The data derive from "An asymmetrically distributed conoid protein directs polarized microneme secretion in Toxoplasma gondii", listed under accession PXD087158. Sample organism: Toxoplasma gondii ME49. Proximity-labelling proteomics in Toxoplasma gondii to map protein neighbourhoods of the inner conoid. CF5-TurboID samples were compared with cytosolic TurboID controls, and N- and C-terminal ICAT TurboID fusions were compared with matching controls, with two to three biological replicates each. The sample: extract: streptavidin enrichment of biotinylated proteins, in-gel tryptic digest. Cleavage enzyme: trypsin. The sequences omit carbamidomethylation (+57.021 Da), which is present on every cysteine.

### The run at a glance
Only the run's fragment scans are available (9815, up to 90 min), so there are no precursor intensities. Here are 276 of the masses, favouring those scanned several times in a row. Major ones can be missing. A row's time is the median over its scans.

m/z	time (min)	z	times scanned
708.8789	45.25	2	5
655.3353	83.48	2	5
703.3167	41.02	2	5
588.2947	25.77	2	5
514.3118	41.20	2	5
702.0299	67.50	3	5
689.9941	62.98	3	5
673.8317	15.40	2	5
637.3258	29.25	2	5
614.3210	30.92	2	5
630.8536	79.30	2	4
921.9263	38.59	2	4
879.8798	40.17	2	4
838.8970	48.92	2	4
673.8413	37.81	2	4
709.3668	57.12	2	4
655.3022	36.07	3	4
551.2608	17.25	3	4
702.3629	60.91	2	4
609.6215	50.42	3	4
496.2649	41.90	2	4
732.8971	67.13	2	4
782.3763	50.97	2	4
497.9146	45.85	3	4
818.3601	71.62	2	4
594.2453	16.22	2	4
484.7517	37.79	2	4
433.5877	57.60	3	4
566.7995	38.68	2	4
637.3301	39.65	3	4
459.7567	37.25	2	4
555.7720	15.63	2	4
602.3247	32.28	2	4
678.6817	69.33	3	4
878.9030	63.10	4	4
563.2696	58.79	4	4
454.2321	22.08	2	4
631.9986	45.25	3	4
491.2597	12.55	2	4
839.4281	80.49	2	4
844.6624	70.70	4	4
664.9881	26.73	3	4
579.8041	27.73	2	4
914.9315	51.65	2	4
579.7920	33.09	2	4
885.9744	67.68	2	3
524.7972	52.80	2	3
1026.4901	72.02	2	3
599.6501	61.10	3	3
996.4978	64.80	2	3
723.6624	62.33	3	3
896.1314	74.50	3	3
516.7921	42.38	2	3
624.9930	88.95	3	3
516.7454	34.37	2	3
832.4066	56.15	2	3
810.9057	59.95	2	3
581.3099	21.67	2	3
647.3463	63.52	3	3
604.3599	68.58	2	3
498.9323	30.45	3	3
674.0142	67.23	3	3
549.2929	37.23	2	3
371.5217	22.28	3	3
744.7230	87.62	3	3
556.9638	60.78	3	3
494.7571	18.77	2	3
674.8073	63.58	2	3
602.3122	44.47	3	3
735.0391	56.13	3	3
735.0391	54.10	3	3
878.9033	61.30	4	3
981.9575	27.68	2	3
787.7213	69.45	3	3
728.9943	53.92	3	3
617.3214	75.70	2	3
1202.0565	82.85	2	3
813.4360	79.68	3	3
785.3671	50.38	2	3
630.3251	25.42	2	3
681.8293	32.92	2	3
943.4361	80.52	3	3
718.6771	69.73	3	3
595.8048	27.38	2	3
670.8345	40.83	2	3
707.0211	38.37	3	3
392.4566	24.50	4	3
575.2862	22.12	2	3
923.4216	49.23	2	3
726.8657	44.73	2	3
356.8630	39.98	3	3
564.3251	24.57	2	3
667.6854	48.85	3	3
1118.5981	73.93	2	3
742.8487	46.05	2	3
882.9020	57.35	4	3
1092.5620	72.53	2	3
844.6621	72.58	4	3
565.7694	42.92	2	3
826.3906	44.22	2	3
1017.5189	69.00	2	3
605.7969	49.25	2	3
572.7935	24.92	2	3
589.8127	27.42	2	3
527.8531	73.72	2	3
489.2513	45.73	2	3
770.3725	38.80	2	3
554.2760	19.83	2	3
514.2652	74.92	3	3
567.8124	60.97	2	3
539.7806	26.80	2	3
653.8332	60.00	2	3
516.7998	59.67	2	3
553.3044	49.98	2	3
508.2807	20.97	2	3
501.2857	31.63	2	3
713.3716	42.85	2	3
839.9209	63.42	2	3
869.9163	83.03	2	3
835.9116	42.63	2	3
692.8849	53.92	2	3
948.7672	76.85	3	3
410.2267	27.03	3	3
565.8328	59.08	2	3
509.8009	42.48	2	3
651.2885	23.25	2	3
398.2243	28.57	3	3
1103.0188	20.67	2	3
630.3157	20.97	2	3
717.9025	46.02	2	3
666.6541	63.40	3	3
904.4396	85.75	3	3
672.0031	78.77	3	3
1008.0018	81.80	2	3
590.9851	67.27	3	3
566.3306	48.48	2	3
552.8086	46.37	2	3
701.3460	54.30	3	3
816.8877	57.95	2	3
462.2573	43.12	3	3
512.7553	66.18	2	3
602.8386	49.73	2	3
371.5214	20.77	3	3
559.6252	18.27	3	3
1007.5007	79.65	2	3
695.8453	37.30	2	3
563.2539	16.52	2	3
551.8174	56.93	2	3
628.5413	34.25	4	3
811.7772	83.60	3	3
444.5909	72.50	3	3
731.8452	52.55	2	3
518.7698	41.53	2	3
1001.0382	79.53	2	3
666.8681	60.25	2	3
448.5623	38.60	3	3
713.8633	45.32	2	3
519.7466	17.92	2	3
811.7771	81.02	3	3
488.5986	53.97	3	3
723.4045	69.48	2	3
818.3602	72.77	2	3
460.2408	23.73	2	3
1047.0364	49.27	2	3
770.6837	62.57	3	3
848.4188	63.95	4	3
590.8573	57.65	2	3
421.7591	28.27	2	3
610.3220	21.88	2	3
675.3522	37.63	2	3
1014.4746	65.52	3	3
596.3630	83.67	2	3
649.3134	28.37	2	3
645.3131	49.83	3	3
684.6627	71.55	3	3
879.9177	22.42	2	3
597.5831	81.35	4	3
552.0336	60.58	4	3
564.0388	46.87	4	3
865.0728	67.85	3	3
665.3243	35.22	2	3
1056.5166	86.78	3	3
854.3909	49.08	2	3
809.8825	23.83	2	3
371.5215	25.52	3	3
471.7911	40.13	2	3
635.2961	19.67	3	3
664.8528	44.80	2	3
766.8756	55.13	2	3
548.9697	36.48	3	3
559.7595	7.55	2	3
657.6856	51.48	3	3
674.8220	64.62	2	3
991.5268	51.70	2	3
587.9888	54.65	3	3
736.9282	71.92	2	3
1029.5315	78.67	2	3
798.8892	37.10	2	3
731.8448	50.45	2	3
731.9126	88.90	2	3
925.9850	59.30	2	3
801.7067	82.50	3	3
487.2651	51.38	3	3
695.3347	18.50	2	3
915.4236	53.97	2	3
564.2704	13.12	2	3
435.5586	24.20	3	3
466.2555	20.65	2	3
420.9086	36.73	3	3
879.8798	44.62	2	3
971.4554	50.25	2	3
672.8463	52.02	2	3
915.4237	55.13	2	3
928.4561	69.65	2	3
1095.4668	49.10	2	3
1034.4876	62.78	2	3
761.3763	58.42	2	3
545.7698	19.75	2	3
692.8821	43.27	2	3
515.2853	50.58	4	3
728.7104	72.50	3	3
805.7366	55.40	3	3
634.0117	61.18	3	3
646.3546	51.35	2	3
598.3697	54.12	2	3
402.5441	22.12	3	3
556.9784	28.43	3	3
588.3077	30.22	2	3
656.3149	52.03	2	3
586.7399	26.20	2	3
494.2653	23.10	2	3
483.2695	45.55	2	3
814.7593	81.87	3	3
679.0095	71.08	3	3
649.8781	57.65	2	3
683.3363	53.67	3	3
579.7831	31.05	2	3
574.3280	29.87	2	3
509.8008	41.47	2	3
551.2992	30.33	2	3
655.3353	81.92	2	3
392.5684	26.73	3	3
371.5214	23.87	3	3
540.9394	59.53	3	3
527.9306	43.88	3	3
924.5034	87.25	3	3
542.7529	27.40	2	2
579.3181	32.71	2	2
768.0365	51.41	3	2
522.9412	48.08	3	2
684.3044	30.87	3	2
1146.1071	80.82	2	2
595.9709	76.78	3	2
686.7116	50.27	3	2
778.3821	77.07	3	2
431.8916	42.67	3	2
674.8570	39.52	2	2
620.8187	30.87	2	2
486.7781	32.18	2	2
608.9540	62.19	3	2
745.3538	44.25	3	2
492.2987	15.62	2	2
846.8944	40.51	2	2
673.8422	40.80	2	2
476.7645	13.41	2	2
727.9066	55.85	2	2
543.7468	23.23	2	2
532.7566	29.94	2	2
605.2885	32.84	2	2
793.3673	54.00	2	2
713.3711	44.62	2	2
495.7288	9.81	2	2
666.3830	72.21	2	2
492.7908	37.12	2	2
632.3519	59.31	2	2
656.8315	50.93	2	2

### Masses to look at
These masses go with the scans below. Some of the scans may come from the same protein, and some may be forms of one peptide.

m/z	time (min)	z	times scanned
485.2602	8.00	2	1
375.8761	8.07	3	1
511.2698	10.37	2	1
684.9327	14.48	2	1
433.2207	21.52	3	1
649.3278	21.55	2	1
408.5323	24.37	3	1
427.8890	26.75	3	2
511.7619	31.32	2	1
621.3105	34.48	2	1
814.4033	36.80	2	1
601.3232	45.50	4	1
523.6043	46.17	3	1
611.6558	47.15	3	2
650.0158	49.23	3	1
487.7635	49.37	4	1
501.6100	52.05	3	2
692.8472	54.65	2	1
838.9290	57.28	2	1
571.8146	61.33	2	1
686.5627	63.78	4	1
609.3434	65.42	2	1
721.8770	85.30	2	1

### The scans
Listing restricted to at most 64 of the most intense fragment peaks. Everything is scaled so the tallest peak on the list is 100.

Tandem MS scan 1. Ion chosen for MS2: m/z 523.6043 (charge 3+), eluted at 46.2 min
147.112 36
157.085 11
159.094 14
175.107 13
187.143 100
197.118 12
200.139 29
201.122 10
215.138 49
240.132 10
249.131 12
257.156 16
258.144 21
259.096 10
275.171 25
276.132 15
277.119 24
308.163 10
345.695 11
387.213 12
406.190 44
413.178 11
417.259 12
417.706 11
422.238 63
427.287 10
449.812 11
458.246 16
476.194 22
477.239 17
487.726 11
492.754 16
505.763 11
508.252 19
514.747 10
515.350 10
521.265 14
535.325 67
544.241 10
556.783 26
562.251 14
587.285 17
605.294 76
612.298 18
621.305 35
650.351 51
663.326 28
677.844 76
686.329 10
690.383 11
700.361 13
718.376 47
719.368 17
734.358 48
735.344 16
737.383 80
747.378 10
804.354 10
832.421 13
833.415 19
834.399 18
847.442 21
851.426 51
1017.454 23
Matches: {"AKFEELNSDLFQK": "99%"}
Source protein: Chaperonin protein BiP (TGME49_311720, A0A125YJG5)
Ions assigned: 737.383 = y6; 605.294 = b5; 535.325 = y4; 422.238 = y3; 650.351 = y5; 851.426 = y7; 718.376 = b6; 147.112 = y1; 200.139 = b2; 275.171 = y2; 277.119 = int(FE); 1017.454 = b9-NH3; 258.144 = y2-NH3; 833.415 = y7-H2O; 834.399 = y7-NH3; 587.285 = b5-H2O; 719.368 = y6-H2O; 276.132 = int(FQ); 832.421 = b7; 700.361 = b6-H2O; 417.706 = y7-NH3++; 690.383 = a6

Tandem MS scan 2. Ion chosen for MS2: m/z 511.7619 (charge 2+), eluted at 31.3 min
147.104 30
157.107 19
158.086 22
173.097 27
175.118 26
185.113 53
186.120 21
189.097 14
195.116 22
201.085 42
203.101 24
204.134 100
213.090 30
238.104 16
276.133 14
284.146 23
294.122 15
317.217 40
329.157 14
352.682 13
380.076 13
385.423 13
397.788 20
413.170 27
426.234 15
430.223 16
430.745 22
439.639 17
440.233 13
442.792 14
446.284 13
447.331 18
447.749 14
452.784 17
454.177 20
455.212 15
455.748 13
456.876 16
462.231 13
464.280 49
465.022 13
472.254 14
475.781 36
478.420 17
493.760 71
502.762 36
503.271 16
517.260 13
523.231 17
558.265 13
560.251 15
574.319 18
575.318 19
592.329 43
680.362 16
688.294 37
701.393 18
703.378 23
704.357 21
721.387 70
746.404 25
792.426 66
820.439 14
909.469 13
Matches: {"ETAEQFLGK": "99%"}
Source protein: Chaperonin protein BiP (TGME49_311720, A0A125YJG5)
Ions assigned: 204.134 = y2; 721.387 = y6; 792.426 = y7; 317.217 = y3; 688.294 = b6-H2O; 213.090 = b2-H2O; 413.170 = b4-H2O; 203.101 = a2; 703.378 = y6-H2O; 704.357 = y6-NH3; 575.318 = y5-NH3; 352.682 = y6-NH3++

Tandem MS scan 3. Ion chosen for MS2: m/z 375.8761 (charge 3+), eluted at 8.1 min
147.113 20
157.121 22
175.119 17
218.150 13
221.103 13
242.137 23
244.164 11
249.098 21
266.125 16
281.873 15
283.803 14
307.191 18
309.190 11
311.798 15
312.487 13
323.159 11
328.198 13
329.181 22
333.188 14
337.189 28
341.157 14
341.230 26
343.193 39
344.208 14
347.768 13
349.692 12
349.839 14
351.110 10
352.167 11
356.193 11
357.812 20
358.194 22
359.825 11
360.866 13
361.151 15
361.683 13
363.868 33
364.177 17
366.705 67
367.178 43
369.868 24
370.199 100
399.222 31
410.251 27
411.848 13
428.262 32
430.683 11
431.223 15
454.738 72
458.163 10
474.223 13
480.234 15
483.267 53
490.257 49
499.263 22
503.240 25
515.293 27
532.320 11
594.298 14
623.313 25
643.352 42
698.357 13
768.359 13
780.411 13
Matches: {"RALSSQHQAK": "99%"}
Source protein: Chaperonin protein BiP (TGME49_311720, A0A125YJG5)
Ions assigned: 370.199 = precursor-NH3+++; 454.738 = b8++; 483.267 = y4; 490.257 = b9++; 643.352 = b6; 428.262 = b4; 515.293 = b5; 410.251 = b4-H2O; 341.230 = b3; 369.868 = precursor-H2O+++; 242.137 = y4++; 329.181 = y3-NH3; 147.113 = y1; 266.125 = int(QH); 594.298 = y5-NH3; 218.150 = y2; 328.198 = y3-H2O; 780.411 = b7; 768.359 = y7-NH3; 698.357 = y6

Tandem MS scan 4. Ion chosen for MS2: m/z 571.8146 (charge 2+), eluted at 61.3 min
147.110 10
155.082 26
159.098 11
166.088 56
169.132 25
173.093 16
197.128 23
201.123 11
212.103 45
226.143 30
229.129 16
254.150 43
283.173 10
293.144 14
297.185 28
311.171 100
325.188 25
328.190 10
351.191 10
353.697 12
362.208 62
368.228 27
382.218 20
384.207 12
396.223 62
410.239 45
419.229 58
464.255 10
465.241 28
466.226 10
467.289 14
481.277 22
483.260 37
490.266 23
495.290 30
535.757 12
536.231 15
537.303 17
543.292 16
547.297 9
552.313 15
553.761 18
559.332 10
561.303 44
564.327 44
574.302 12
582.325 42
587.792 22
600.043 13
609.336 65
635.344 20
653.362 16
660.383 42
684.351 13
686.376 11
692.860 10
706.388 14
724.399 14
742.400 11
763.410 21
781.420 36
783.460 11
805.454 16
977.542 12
Matches: {"ATPNVVAAGPVF": "99%"}
Source protein: phosphoenolpyruvate carboxykinase (ATP) (TGME49_289650, A0A125YIU8)
Ions assigned: 311.171 = int(PNV); 362.208 = y3; 419.229 = y4; 166.088 = y1; 410.239 = int(PNVV); 561.303 = y6; 254.150 = int(GPV); 582.325 = b6; 483.260 = b5; 781.420 = b9; 465.241 = b5-H2O; 155.082 = b2-H2O; 325.188 = int(AGPV); 490.266 = y5; 481.277 = int(PNVVA); 763.410 = b9-H2O; 653.362 = b7; 173.093 = b2; 552.313 = int(PNVVAA); 724.399 = b8; 706.388 = b8-H2O; 977.542 = b11; 466.226 = b5-NH3

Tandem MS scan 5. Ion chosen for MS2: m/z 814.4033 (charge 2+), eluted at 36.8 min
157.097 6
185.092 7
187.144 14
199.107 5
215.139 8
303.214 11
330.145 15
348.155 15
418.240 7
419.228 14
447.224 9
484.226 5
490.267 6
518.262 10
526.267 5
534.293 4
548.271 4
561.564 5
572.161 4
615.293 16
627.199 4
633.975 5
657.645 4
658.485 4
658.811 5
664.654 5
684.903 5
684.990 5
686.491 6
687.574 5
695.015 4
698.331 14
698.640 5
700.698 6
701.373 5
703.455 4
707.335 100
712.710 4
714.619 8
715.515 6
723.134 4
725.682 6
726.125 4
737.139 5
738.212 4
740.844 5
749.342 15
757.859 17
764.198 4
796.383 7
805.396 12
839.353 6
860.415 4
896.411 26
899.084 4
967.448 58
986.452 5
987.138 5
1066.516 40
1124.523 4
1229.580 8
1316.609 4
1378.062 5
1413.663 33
Matches: {"ITPSYVAFTDDDRK": "99%"}
Source protein: Chaperonin protein BiP (TGME49_311720, A0A125YJG5)
Ions assigned: 707.335 = y12++; 967.448 = y8; 1066.516 = y9; 1413.663 = y12; 896.411 = y7; 757.859 = y13++; 615.293 = y10++; 330.145 = int(PSY-H2O); 348.155 = int(PSY); 749.342 = y6; 187.144 = a2; 419.228 = int(VAFT); 698.331 = y12-H2O++; 805.396 = precursor-H2O++; 303.214 = y2; 518.262 = int(PSYVA); 447.224 = int(PSYV); 215.139 = b2; 1229.580 = y10; 185.092 = int(PS); 418.240 = y3; 157.097 = int(PS-CO); 199.107 = int(TP); 484.226 = y8++; 658.811 = y11++; 1316.609 = y11

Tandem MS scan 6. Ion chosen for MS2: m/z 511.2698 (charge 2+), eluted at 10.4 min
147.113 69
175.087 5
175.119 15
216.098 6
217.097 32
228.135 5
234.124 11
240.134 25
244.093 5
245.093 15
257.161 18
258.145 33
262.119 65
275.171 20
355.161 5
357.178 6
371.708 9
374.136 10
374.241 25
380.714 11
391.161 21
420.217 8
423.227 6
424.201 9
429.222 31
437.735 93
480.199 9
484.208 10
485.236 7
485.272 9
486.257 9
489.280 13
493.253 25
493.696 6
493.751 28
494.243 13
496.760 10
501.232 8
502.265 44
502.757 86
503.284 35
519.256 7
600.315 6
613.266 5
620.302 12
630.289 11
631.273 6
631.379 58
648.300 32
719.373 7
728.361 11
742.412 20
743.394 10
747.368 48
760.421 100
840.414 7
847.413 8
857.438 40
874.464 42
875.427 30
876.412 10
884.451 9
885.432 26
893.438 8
Matches: {"FNEKEVQK": "99%"}
Source protein: Chaperonin protein BiP (TGME49_311720, A0A125YJG5)
Ions assigned: 760.421 = y6; 437.735 = y7++; 502.757 = precursor-NH3++; 147.113 = y1; 262.119 = b2; 631.379 = y5; 747.368 = b6; 502.265 = precursor-H2O++; 874.464 = y7; 857.438 = y7-NH3; 503.284 = y4; 258.145 = y2-NH3; 648.300 = b5; 429.222 = y7-NH3++; 875.427 = b7; 374.241 = y3; 391.161 = b3; 275.171 = y2; 742.412 = y6-H2O; 257.161 = y2-H2O; 245.093 = b2-NH3; 620.302 = a5; 234.124 = a2; 380.714 = y6++; 630.289 = b5-H2O; 743.394 = y6-NH3; 374.136 = b3-NH3; 486.257 = y4-NH3; 371.708 = y6-H2O++; 485.272 = y4-H2O; 501.232 = int(NEKE); 719.373 = a6; 519.256 = b4; 216.098 = int(NE-CO); 631.273 = b5-NH3; 357.178 = int(EVQ); 228.135 = int(VQ); 244.093 = int(NE)

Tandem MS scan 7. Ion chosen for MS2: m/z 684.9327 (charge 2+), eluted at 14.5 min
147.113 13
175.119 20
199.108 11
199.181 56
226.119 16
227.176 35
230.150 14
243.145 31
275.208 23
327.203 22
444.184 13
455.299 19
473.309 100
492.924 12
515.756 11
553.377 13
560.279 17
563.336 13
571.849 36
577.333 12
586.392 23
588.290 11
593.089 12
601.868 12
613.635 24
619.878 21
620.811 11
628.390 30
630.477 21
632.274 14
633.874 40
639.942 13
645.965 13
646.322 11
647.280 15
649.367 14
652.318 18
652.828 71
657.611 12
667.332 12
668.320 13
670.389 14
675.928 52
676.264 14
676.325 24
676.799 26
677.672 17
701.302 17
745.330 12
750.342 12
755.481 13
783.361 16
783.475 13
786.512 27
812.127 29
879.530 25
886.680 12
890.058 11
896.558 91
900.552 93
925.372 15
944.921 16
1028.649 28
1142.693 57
Matches: {"IINKNTVIPTKK": "99%"}
Source protein: Chaperonin protein BiP (TGME49_311720, A0A125YJG5)
Ions assigned: 473.309 = y4; 900.552 = y8; 896.558 = b8; 1142.693 = y10; 199.181 = a2; 675.928 = precursor-H2O++; 571.849 = y10++; 227.176 = b2; 243.145 = int(NK); 628.390 = y11++; 1028.649 = y9; 786.512 = y7; 879.530 = b8-NH3; 275.208 = y2; 586.392 = y5; 327.203 = int(PTK); 619.878 = y11-NH3++; 455.299 = y4-H2O; 230.150 = int(TK); 563.336 = y10-NH3++; 147.113 = y1; 783.475 = b7; 755.481 = a7; 199.108 = int(PT)

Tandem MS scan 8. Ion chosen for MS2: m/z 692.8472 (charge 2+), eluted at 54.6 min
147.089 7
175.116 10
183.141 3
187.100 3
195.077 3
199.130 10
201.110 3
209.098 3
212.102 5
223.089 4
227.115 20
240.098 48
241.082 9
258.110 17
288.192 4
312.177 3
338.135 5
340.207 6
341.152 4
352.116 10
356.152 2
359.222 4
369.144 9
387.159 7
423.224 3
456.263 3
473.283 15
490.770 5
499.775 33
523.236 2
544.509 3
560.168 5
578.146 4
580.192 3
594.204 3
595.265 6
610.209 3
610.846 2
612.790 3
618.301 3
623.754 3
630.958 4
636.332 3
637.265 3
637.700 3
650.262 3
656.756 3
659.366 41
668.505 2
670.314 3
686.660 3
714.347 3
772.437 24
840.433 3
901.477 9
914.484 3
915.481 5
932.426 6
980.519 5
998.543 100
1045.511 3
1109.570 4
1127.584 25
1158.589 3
Matches: {"EQEPEIWNAIR": "99%"}
Source protein: phosphoenolpyruvate carboxykinase (ATP) (TGME49_289650, A0A125YIU8)
Ions assigned: 998.543 = y8; 240.098 = b2-H2O; 659.366 = y5; 499.775 = y8++; 1127.584 = y9; 772.437 = y6; 258.110 = b2; 473.283 = y4; 175.116 = y1; 241.082 = b2-NH3; 369.144 = b3-H2O; 901.477 = y7; 387.159 = b3; 980.519 = y8-H2O; 490.770 = y8-H2O++; 1109.570 = y9-H2O; 456.263 = y4-NH3

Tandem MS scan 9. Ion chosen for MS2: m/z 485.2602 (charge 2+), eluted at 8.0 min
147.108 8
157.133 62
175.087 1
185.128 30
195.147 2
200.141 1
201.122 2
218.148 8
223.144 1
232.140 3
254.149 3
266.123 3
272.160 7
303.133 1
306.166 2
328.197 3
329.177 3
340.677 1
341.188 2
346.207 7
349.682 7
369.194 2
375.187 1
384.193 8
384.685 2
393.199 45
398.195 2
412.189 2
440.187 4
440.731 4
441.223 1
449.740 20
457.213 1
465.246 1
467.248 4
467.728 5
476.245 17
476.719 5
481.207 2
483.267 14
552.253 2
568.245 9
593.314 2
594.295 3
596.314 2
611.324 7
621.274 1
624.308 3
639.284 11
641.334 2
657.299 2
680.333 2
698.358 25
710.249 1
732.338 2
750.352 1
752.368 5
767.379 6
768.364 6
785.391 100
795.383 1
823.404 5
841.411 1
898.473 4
Against scan 3, this peptide measures about 156.10 Da lighter. Shared peaks include scan 3's y2, y4 and y6. Moved by the same mass: scan 3's b3 to 185.128 (b2 here), b4 to 272.160 (b3 here), b7 to 624.308 (b6 here).
Matches: {"ALSSQHQAK": "99%"}
Source protein: Chaperonin protein BiP (TGME49_311720, A0A125YJG5)
Ions assigned: 785.391 = y7; 157.133 = a2; 393.199 = y7++; 185.128 = b2; 698.358 = y6; 449.740 = y8++; 483.267 = y4; 218.148 = y2; 384.193 = y7-H2O++; 349.682 = y6++; 611.324 = y5; 272.160 = b3; 346.207 = y3; 768.364 = y7-NH3; 767.379 = y7-H2O; 752.368 = b7; 823.404 = b8; 440.731 = y8-H2O++; 898.473 = y8; 440.187 = int(SSQH); 266.123 = int(QH); 594.295 = y5-NH3; 624.308 = b6; 329.177 = y3-NH3; 328.197 = y3-H2O; 254.149 = b3-H2O; 201.122 = y2-NH3; 596.314 = a6; 384.685 = y7-NH3++; 306.166 = y5++; 340.677 = y6-H2O++; 441.223 = y8-NH3++

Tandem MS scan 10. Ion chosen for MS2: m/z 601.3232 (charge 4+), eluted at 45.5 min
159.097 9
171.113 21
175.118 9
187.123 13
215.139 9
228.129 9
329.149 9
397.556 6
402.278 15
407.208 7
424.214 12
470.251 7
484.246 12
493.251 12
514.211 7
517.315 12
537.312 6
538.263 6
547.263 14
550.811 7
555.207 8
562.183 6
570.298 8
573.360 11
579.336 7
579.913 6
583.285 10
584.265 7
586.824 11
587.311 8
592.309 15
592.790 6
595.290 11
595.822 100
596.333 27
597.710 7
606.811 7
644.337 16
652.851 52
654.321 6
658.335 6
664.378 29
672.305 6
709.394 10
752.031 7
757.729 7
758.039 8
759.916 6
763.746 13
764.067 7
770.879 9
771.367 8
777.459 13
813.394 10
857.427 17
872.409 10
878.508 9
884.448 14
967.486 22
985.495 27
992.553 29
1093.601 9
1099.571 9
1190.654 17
Matches: {"IGEAAKNEATINPTNTLFDVKR": "99%"}
Source protein: Chaperonin protein BiP (TGME49_311720, A0A125YJG5)
Ions assigned: 652.851 = y11++; 664.378 = y5; 992.553 = y8; 985.495 = b10; 967.486 = b10-H2O; 171.113 = b2; 1190.654 = y10; 644.337 = y11-NH3++; 402.278 = y3; 884.448 = b9; 777.459 = y6; 424.214 = b5-H2O; 493.251 = b10++; 517.315 = y4; 484.246 = b10-H2O++; 586.824 = y10-H2O++; 709.394 = y12++; 175.118 = y1; 1093.601 = y9; 878.508 = y7; 215.139 = int(TI); 587.311 = y10-NH3++; 407.208 = b8++; 606.811 = b12++; 397.556 = y10+++; 759.916 = y13++

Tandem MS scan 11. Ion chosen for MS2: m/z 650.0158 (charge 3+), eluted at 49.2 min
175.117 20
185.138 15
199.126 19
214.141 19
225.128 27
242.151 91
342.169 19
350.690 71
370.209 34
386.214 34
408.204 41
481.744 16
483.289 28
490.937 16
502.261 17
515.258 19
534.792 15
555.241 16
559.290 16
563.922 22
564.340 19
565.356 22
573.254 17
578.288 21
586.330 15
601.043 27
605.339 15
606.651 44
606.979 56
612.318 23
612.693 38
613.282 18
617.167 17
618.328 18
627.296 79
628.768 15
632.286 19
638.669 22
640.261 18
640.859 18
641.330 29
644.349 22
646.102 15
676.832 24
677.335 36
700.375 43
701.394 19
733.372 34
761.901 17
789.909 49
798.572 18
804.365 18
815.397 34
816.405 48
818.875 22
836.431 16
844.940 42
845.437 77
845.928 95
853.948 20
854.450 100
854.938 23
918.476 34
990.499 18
Matches: {"IQQLIKDFFN[Deamidated]GKEPNR": "99%"}
Source protein: Chaperonin protein BiP (TGME49_311720, A0A125YJG5)
Ions assigned: 242.151 = b2; 845.437 = y14-NH3++; 350.690 = y6++; 789.909 = y13++; 700.375 = y6; 844.940 = y14-H2O++; 408.204 = y7++; 677.335 = y11++ 13C; 815.397 = y7; 370.209 = b3; 386.214 = y3; 733.372 = y12++; 483.289 = b4; 676.832 = y11++; 612.318 = y15+++; 644.349 = precursor-NH3+++; 175.117 = y1; 853.948 = y14++; 515.258 = y4; 481.744 = y8++

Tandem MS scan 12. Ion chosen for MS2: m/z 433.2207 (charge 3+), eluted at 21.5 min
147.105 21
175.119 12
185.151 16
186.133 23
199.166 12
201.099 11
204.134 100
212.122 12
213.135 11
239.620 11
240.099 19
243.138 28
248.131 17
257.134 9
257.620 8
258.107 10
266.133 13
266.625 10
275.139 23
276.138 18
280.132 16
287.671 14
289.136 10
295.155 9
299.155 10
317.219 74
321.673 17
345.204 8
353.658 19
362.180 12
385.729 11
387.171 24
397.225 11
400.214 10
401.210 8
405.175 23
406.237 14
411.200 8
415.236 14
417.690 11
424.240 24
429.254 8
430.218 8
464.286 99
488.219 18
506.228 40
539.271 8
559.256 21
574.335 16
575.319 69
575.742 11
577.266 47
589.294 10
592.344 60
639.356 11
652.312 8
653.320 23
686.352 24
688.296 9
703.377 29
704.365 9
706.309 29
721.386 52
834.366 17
Compared with scan 2, the neutral mass is about 275.13 Da heavier. Shared peaks include that scan's y2, y3 and y6.
Matches: {"M[Oxidation]KETAEQFLGK": "99%"}
Source protein: Chaperonin protein BiP (TGME49_311720, A0A125YJG5)
Ions assigned: 204.134 = y2; 464.286 = y4; 317.219 = y3; 575.319 = y5-NH3; 592.344 = y5; 721.386 = y6; 577.266 = b5; 506.228 = b4; 703.377 = y6-H2O; 706.309 = b6; 387.171 = b3-H2O; 405.175 = b3; 559.256 = b5-H2O; 240.099 = int(EQ-H2O); 353.658 = b6++; 488.219 = b4-H2O; 276.138 = b2; 834.366 = b7; 280.132 = b5-H2O++; 417.690 = b7++; 258.107 = int(EQ); 289.136 = b5++; 704.365 = y6-NH3; 688.296 = b6-H2O

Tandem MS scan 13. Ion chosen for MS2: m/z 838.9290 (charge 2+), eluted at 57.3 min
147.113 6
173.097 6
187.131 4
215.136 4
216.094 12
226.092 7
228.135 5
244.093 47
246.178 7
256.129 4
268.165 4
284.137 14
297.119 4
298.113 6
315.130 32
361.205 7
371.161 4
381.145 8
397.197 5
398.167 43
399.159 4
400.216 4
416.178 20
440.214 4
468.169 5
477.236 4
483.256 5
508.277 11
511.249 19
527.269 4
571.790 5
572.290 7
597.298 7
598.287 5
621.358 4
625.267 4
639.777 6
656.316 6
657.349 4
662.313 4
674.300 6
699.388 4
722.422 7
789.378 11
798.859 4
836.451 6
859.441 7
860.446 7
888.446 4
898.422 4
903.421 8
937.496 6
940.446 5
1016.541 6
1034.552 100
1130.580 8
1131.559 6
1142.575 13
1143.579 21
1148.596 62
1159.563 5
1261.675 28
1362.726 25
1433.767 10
Matches: {"NEATINPTNTLFDVK": "99%"}
Source protein: Chaperonin protein BiP (TGME49_311720, A0A125YJG5)
Ions assigned: 1034.552 = y9; 1148.596 = y10; 244.093 = b2; 398.167 = b4-H2O; 315.130 = b3; 1261.675 = y11; 1362.726 = y12; 416.178 = b4; 511.249 = b5-H2O; 508.277 = y4; 1433.767 = y13; 1130.580 = y10-H2O; 361.205 = y3; 246.178 = y2; 1131.559 = y10-NH3; 1016.541 = y9-H2O; 836.451 = y7; 147.113 = y1; 937.496 = y8; 228.135 = int(IN); 297.119 = b3-H2O; 621.358 = y5; 400.216 = int(ATIN); 477.236 = int(TLFD)

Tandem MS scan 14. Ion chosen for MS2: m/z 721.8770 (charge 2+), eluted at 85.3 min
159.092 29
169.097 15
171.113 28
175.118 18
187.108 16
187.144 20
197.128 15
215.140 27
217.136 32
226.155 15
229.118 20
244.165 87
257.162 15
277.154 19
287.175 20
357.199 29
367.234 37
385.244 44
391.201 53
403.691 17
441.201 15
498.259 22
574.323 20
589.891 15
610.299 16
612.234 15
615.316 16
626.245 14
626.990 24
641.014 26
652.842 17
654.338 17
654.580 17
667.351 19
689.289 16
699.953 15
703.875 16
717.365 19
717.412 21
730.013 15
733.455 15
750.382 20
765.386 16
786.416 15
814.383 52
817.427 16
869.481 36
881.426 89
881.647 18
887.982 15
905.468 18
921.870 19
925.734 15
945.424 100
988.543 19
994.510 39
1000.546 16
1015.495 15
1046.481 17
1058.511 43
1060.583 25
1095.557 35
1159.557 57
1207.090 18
Matches: {"GILTLMM[Oxidation]YLM[Oxidation]PK": "98%"}
Source protein: phosphoenolpyruvate carboxykinase (ATP) (TGME49_289650, A0A125YIU8)
Ions assigned: 945.424 = y7; 881.426 = y7-CH4SO; 244.165 = y2; 1159.557 = y9; 391.201 = y3; 814.383 = y6; 385.244 = b4; 1058.511 = y8; 994.510 = y8-CH4SO; 367.234 = b4-H2O; 1095.557 = y9-CH4SO; 171.113 = b2; 750.382 = y6-CH4SO; 667.351 = y5; 226.155 = y2-H2O

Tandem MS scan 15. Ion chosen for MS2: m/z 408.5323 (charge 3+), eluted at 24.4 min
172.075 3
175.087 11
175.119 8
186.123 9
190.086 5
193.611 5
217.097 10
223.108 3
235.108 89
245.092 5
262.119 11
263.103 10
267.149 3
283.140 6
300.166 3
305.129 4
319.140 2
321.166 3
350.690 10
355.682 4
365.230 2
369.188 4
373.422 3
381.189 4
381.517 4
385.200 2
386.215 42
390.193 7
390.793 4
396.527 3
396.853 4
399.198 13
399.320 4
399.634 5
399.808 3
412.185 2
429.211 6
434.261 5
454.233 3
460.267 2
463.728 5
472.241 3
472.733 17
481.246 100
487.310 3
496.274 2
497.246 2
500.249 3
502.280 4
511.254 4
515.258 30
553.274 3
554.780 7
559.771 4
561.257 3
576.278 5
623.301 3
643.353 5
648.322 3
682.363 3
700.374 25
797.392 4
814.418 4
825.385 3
Relative to scan 11, this peptide measures about 724.45 Da lighter. Shared peaks include that scan's y1, y3, y4, y6 and y6++.
Matches: {"DFFNGKEPNR": "99%"}
Source protein: Chaperonin protein BiP (TGME49_311720, A0A125YJG5)
Ions assigned: 481.246 = y8++; 235.108 = a2; 386.215 = y3; 515.258 = y4; 700.374 = y6; 472.733 = y8-NH3++; 399.198 = y7-NH3++; 262.119 = int(FN); 263.103 = b2; 350.690 = y6++; 186.123 = int(GK); 175.119 = y1; 554.780 = y9++; 429.211 = int(NGKE); 643.353 = y5; 245.092 = b2-H2O; 193.611 = y3++; 797.392 = y7-NH3; 814.418 = y7; 369.188 = y3-NH3; 682.363 = y6-H2O; 472.241 = y8-H2O++; 321.166 = y8+++; 300.166 = int(NGK); 497.246 = y4-H2O; 319.140 = int(FNG)

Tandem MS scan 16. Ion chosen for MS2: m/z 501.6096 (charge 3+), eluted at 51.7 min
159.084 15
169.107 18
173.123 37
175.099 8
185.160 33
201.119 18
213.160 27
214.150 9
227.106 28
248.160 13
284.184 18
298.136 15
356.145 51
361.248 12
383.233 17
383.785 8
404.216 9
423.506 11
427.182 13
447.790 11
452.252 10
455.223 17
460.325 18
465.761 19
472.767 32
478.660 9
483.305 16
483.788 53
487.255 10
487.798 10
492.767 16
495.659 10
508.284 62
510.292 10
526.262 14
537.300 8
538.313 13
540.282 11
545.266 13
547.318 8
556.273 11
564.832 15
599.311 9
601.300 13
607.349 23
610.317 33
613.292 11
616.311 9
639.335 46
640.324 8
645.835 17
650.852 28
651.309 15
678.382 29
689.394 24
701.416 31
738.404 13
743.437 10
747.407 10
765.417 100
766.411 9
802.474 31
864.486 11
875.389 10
Matches: {"VLAPEEVSAM[Oxidation]VLTK": "99%"}
Source protein: Chaperonin protein BiP (TGME49_311720, A0A125YJG5)
Ions assigned: 765.417 = y7; 356.145 = int(PEE); 639.335 = b6; 610.317 = y11++; 701.416 = y7-CH4SO; 678.382 = y6; 213.160 = b2; 607.349 = y5; 645.835 = y12++; 248.160 = y2; 738.404 = b7; 427.182 = int(APEE); 361.248 = y3; 864.486 = y8; 747.407 = y7-H2O; 510.292 = b5

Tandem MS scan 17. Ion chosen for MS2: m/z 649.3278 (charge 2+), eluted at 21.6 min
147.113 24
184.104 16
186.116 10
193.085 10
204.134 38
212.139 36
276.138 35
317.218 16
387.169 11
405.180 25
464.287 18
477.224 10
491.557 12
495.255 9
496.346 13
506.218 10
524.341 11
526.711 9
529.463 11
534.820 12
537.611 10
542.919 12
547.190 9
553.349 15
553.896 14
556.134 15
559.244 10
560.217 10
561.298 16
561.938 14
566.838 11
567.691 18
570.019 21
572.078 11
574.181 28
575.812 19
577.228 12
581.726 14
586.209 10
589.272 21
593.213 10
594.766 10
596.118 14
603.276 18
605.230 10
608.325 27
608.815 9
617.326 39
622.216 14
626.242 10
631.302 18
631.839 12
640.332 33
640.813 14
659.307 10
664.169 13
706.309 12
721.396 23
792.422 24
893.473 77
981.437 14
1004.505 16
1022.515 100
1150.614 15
The same neutral mass as scan 12, at another charge and at about the same time. Shared peaks include that scan's b2, b3, b6, y2, y3, y4 and y6.
Matches: {"M[Oxidation]KETAEQFLGK": "99%"}
Source protein: Chaperonin protein BiP (TGME49_311720, A0A125YJG5)
Ions assigned: 1022.515 = y9; 893.473 = y8; 617.326 = precursor-CH4SO++; 204.134 = y2; 212.139 = b2-CH4SO; 276.138 = b2; 405.180 = b3; 792.422 = y7; 147.113 = y1; 721.396 = y6; 575.812 = y10++; 464.287 = y4; 1004.505 = y9-H2O; 317.218 = y3; 1150.614 = y10; 981.437 = b8; 640.813 = precursor-NH3++; 706.309 = b6; 387.169 = b3-H2O

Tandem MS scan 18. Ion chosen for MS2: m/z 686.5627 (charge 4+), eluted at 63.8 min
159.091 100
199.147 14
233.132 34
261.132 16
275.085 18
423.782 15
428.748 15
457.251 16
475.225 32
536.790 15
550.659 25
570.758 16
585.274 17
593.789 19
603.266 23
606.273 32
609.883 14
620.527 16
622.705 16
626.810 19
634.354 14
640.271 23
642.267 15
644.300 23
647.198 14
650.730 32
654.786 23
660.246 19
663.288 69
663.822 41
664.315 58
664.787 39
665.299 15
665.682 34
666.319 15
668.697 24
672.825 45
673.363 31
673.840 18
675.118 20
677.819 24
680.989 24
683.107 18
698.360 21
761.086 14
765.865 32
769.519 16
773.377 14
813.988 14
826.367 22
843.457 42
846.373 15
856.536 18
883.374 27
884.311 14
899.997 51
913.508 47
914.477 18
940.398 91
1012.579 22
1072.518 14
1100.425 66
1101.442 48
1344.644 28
Matches: {"EHNAHAWLLNTGWICGGYGMNEGR": "99%"}
Source protein: phosphoenolpyruvate carboxykinase (ATP) (TGME49_289650, A0A125YIU8)
Ions assigned: 159.091 = imm W; 940.398 = y9; 663.288 = y6; 1100.425 = y10; 664.315 = b12-NH3++; 672.825 = b12++; 663.822 = b12-H2O++; 765.865 = b13++; 475.225 = y4; 606.273 = y5; 1344.644 = b12; 883.374 = y8; 593.789 = b10++; 585.274 = b10-NH3++; 846.373 = b7; 642.267 = b6-H2O; 1072.518 = b9

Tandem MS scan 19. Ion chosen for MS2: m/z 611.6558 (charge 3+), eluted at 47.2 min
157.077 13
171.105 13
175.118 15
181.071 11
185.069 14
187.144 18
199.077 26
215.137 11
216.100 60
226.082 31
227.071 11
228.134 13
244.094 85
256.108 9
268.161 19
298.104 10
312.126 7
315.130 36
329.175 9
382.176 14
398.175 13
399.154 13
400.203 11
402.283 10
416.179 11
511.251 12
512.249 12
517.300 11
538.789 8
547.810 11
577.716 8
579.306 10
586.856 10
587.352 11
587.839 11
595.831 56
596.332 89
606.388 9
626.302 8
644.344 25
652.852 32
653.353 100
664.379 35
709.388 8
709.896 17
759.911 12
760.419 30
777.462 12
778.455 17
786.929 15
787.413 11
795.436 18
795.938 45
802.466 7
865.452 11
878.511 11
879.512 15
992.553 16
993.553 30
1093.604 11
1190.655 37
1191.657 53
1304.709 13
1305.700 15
Relative to scan 13, this peptide measures about 156.10 Da heavier. Shared peaks include that scan's b2, b3 and b4. Moved by the same mass: that scan's y2 to 402.283 (y3 here), y4 to 664.379 (y5 here), y5 to 777.462 (y6 here), y7 to 992.553 (y8 here), y8 to 1093.604 (y9 here).
Matches: {"NEATINPTNTLFDVKR": "99%"}
Source protein: Chaperonin protein BiP (TGME49_311720, A0A125YJG5)
Ions assigned: 244.094 = b2; 216.100 = a2; 595.831 = y10++; 1191.657 = y10 13C; 1190.655 = y10; 315.130 = b3; 664.379 = y5; 652.852 = y11++; 226.082 = b2-H2O; 644.344 = y11-NH3++; 795.436 = y14++; 187.144 = int(TI-CO); 992.553 = y8; 175.118 = y1; 786.929 = y14-NH3++; 399.154 = b4-NH3; 228.134 = int(IN); 1304.709 = y11; 777.462 = y6; 511.251 = b5-H2O; 759.911 = y13++; 1093.604 = y9; 878.511 = y7; 416.179 = b4; 215.137 = int(TI); 402.283 = y3; 298.104 = b3-NH3; 538.789 = y9-NH3++; 709.388 = y12++

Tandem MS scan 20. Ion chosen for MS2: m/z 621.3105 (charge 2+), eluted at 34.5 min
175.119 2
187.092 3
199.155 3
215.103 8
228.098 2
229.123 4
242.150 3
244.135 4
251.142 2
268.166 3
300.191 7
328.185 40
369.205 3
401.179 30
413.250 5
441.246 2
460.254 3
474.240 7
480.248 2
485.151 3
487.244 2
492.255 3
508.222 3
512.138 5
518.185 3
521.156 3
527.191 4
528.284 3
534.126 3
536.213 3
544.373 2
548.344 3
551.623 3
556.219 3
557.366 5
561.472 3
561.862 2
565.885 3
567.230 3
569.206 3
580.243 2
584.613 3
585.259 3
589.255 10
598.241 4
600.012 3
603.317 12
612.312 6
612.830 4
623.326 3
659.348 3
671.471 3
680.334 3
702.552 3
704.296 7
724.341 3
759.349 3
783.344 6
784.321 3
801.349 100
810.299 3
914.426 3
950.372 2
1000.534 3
Matches: {"VDIIPN[Deamidated]DQGNR": "90%"}
Source protein: Chaperonin protein BiP (TGME49_311720, A0A125YJG5)
Ions assigned: 801.349 = y7; 328.185 = b3; 401.179 = y7++; 215.103 = b2; 704.296 = y6; 474.240 = y4; 300.191 = a3; 783.344 = y7-H2O; 784.321 = y7-NH3; 914.426 = y8; 175.119 = y1

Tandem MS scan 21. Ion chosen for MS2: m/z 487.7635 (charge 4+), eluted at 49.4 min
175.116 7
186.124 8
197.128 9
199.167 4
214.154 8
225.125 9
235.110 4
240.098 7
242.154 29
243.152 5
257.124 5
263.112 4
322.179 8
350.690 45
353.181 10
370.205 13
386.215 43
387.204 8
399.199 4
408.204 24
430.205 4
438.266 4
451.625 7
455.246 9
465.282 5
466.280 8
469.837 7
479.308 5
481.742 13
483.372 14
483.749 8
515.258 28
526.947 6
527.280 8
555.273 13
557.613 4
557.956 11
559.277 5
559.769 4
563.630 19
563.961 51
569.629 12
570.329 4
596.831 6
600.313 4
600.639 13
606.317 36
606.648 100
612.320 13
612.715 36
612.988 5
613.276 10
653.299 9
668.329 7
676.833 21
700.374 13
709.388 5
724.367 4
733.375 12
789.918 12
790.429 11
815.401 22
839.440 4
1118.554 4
Same neutral mass as scan 11, at another charge and at about the same time. Recurring here: that scan's y6++, y7, y7++, y8++, y11++, y12++, y13++ and y15+++.
Matches: {"IQQLIKDFFN[Deamidated]GKEPNR": "99%"}
Source protein: Chaperonin protein BiP (TGME49_311720, A0A125YJG5)
Ions assigned: 350.690 = y6++; 386.215 = y3; 515.258 = y4; 408.204 = y7++; 815.401 = y7; 676.833 = y11++; 555.273 = y9++; 700.374 = y6; 612.320 = y15+++; 370.205 = b3; 481.742 = y8++; 789.918 = y13++; 569.629 = y14+++; 733.375 = y12++; 353.181 = b3-NH3; 225.125 = b2-NH3; 186.124 = int(GK); 214.154 = a2; 527.280 = y13+++ 13C; 322.179 = y5++; 175.116 = y1; 526.947 = y13+++; 257.124 = int(QQ); 465.282 = b4-H2O; 724.367 = y12-H2O++; 399.199 = y7-H2O++

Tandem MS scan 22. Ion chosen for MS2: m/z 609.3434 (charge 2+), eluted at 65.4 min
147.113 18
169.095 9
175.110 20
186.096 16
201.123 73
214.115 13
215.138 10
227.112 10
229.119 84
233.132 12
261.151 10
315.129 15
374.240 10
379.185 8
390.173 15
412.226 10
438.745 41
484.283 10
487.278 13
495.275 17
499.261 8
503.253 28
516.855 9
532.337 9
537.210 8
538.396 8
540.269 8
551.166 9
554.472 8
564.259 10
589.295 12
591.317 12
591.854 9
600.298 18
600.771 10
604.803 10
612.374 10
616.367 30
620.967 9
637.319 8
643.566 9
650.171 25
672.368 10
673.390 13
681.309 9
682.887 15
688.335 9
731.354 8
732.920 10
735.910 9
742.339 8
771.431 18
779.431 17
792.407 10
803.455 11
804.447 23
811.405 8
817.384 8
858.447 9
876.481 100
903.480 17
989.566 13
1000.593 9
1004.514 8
Matches: {"DLLPYEIINK": "99%"}
Source protein: Chaperonin protein BiP (TGME49_311720, A0A125YJG5)
Ions assigned: 876.481 = y7; 229.119 = b2; 201.123 = a2; 438.745 = y7++; 616.367 = y5; 503.253 = int(LPYE); 147.113 = y1; 779.431 = y6; 989.566 = y8; 374.240 = y3

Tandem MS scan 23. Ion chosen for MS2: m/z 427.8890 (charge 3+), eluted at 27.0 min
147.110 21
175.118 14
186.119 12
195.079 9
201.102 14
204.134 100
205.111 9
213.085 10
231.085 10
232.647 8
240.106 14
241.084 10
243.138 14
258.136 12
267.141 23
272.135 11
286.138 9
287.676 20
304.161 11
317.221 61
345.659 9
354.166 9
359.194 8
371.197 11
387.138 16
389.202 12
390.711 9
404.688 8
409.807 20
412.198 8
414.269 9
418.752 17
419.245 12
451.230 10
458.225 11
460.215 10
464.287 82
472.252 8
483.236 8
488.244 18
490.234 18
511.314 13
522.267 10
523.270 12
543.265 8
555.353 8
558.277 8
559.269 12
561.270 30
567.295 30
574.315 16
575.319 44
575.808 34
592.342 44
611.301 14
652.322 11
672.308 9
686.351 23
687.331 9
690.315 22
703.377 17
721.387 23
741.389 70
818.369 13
Relative to scan 12, the neutral mass is about 16.00 Da lighter. Shared peaks include that scan's y2, y3, y4, y5 and y6. Moved by the same mass, divided by the ion's charge: that scan's b4 to 490.234, b5 to 561.270, b6 to 690.315, b6++ to 345.659, b7 to 818.369.
Matches: {"MKETAEQFLGK": "99%"}
Source protein: Chaperonin protein BiP (TGME49_311720, A0A125YJG5)
Ions assigned: 204.134 = y2; 464.287 = y4; 317.221 = y3; 592.342 = y5; 575.319 = y5-NH3; 575.808 = y10++; 567.295 = y10-NH3++; 561.270 = b5; 721.387 = y6; 690.315 = b6; 490.234 = b4; 703.377 = y6-H2O; 818.369 = b7; 559.269 = b10-H2O++; 272.135 = b5-H2O++; 345.659 = b6++; 672.308 = b6-H2O; 232.647 = y4++; 359.194 = int(KET)

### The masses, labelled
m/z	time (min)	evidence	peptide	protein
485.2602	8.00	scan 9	ALSSQHQAK	Chaperonin protein BiP (A0A125YJG5)
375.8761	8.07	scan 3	RALSSQHQAK	Chaperonin protein BiP (A0A125YJG5)
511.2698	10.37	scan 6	FNEKEVQK	Chaperonin protein BiP (A0A125YJG5)
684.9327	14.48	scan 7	IINKNTVIPTKK	Chaperonin protein BiP (A0A125YJG5)
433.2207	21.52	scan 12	M[Oxidation]KETAEQFLGK	Chaperonin protein BiP (A0A125YJG5)
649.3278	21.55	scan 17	M[Oxidation]KETAEQFLGK	Chaperonin protein BiP (A0A125YJG5)
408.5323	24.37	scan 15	DFFNGKEPNR	Chaperonin protein BiP (A0A125YJG5)
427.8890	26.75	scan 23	MKETAEQFLGK	Chaperonin protein BiP (A0A125YJG5)
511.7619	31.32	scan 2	ETAEQFLGK	Chaperonin protein BiP (A0A125YJG5)
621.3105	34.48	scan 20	VDIIPN[Deamidated]DQGNR	Chaperonin protein BiP (A0A125YJG5)
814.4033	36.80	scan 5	ITPSYVAFTDDDRK	Chaperonin protein BiP (A0A125YJG5)
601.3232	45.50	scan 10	IGEAAKNEATINPTNTLFDVKR	Chaperonin protein BiP (A0A125YJG5)
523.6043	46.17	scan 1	AKFEELNSDLFQK	Chaperonin protein BiP (A0A125YJG5)
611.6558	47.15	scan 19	NEATINPTNTLFDVKR	Chaperonin protein BiP (A0A125YJG5)
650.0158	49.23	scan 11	IQQLIKDFFN[Deamidated]GKEPNR	Chaperonin protein BiP (A0A125YJG5)
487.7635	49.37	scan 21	IQQLIKDFFN[Deamidated]GKEPNR	Chaperonin protein BiP (A0A125YJG5)
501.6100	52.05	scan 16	VLAPEEVSAM[Oxidation]VLTK	Chaperonin protein BiP (A0A125YJG5)
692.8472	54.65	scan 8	EQEPEIWNAIR	phosphoenolpyruvate carboxykinase (ATP) (A0A125YIU8)
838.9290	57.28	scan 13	NEATINPTNTLFDVK	Chaperonin protein BiP (A0A125YJG5)
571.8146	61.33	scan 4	ATPNVVAAGPVF	phosphoenolpyruvate carboxykinase (ATP) (A0A125YIU8)
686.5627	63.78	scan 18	EHNAHAWLLNTGWICGGYGMNEGR	phosphoenolpyruvate carboxykinase (ATP) (A0A125YIU8)
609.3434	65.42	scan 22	DLLPYEIINK	Chaperonin protein BiP (A0A125YJG5)
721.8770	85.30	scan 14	GILTLMM[Oxidation]YLM[Oxidation]PK	phosphoenolpyruvate carboxykinase (ATP) (A0A125YIU8)

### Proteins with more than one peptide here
- Scans 1, 2, 3, 5, 6, 7, 9, 10, 11, 12, 13, 15, 16, 17, 19, 20, 21, 22 and 23: 16 peptides of Chaperonin protein BiP (TGME49_311720, A0A125YJG5). These scans cover residues 61-107, 113-120, 123-132, 148-172, 305-314, 333-345, 379-394 and 443-454 of its 668 residues.
- Scans 4, 8, 14 and 18: 4 peptides of phosphoenolpyruvate carboxykinase (ATP) (TGME49_289650, A0A125YIU8). These scans cover residues 345-356, 426-436, 563-586 and 666-677 of its 677 residues.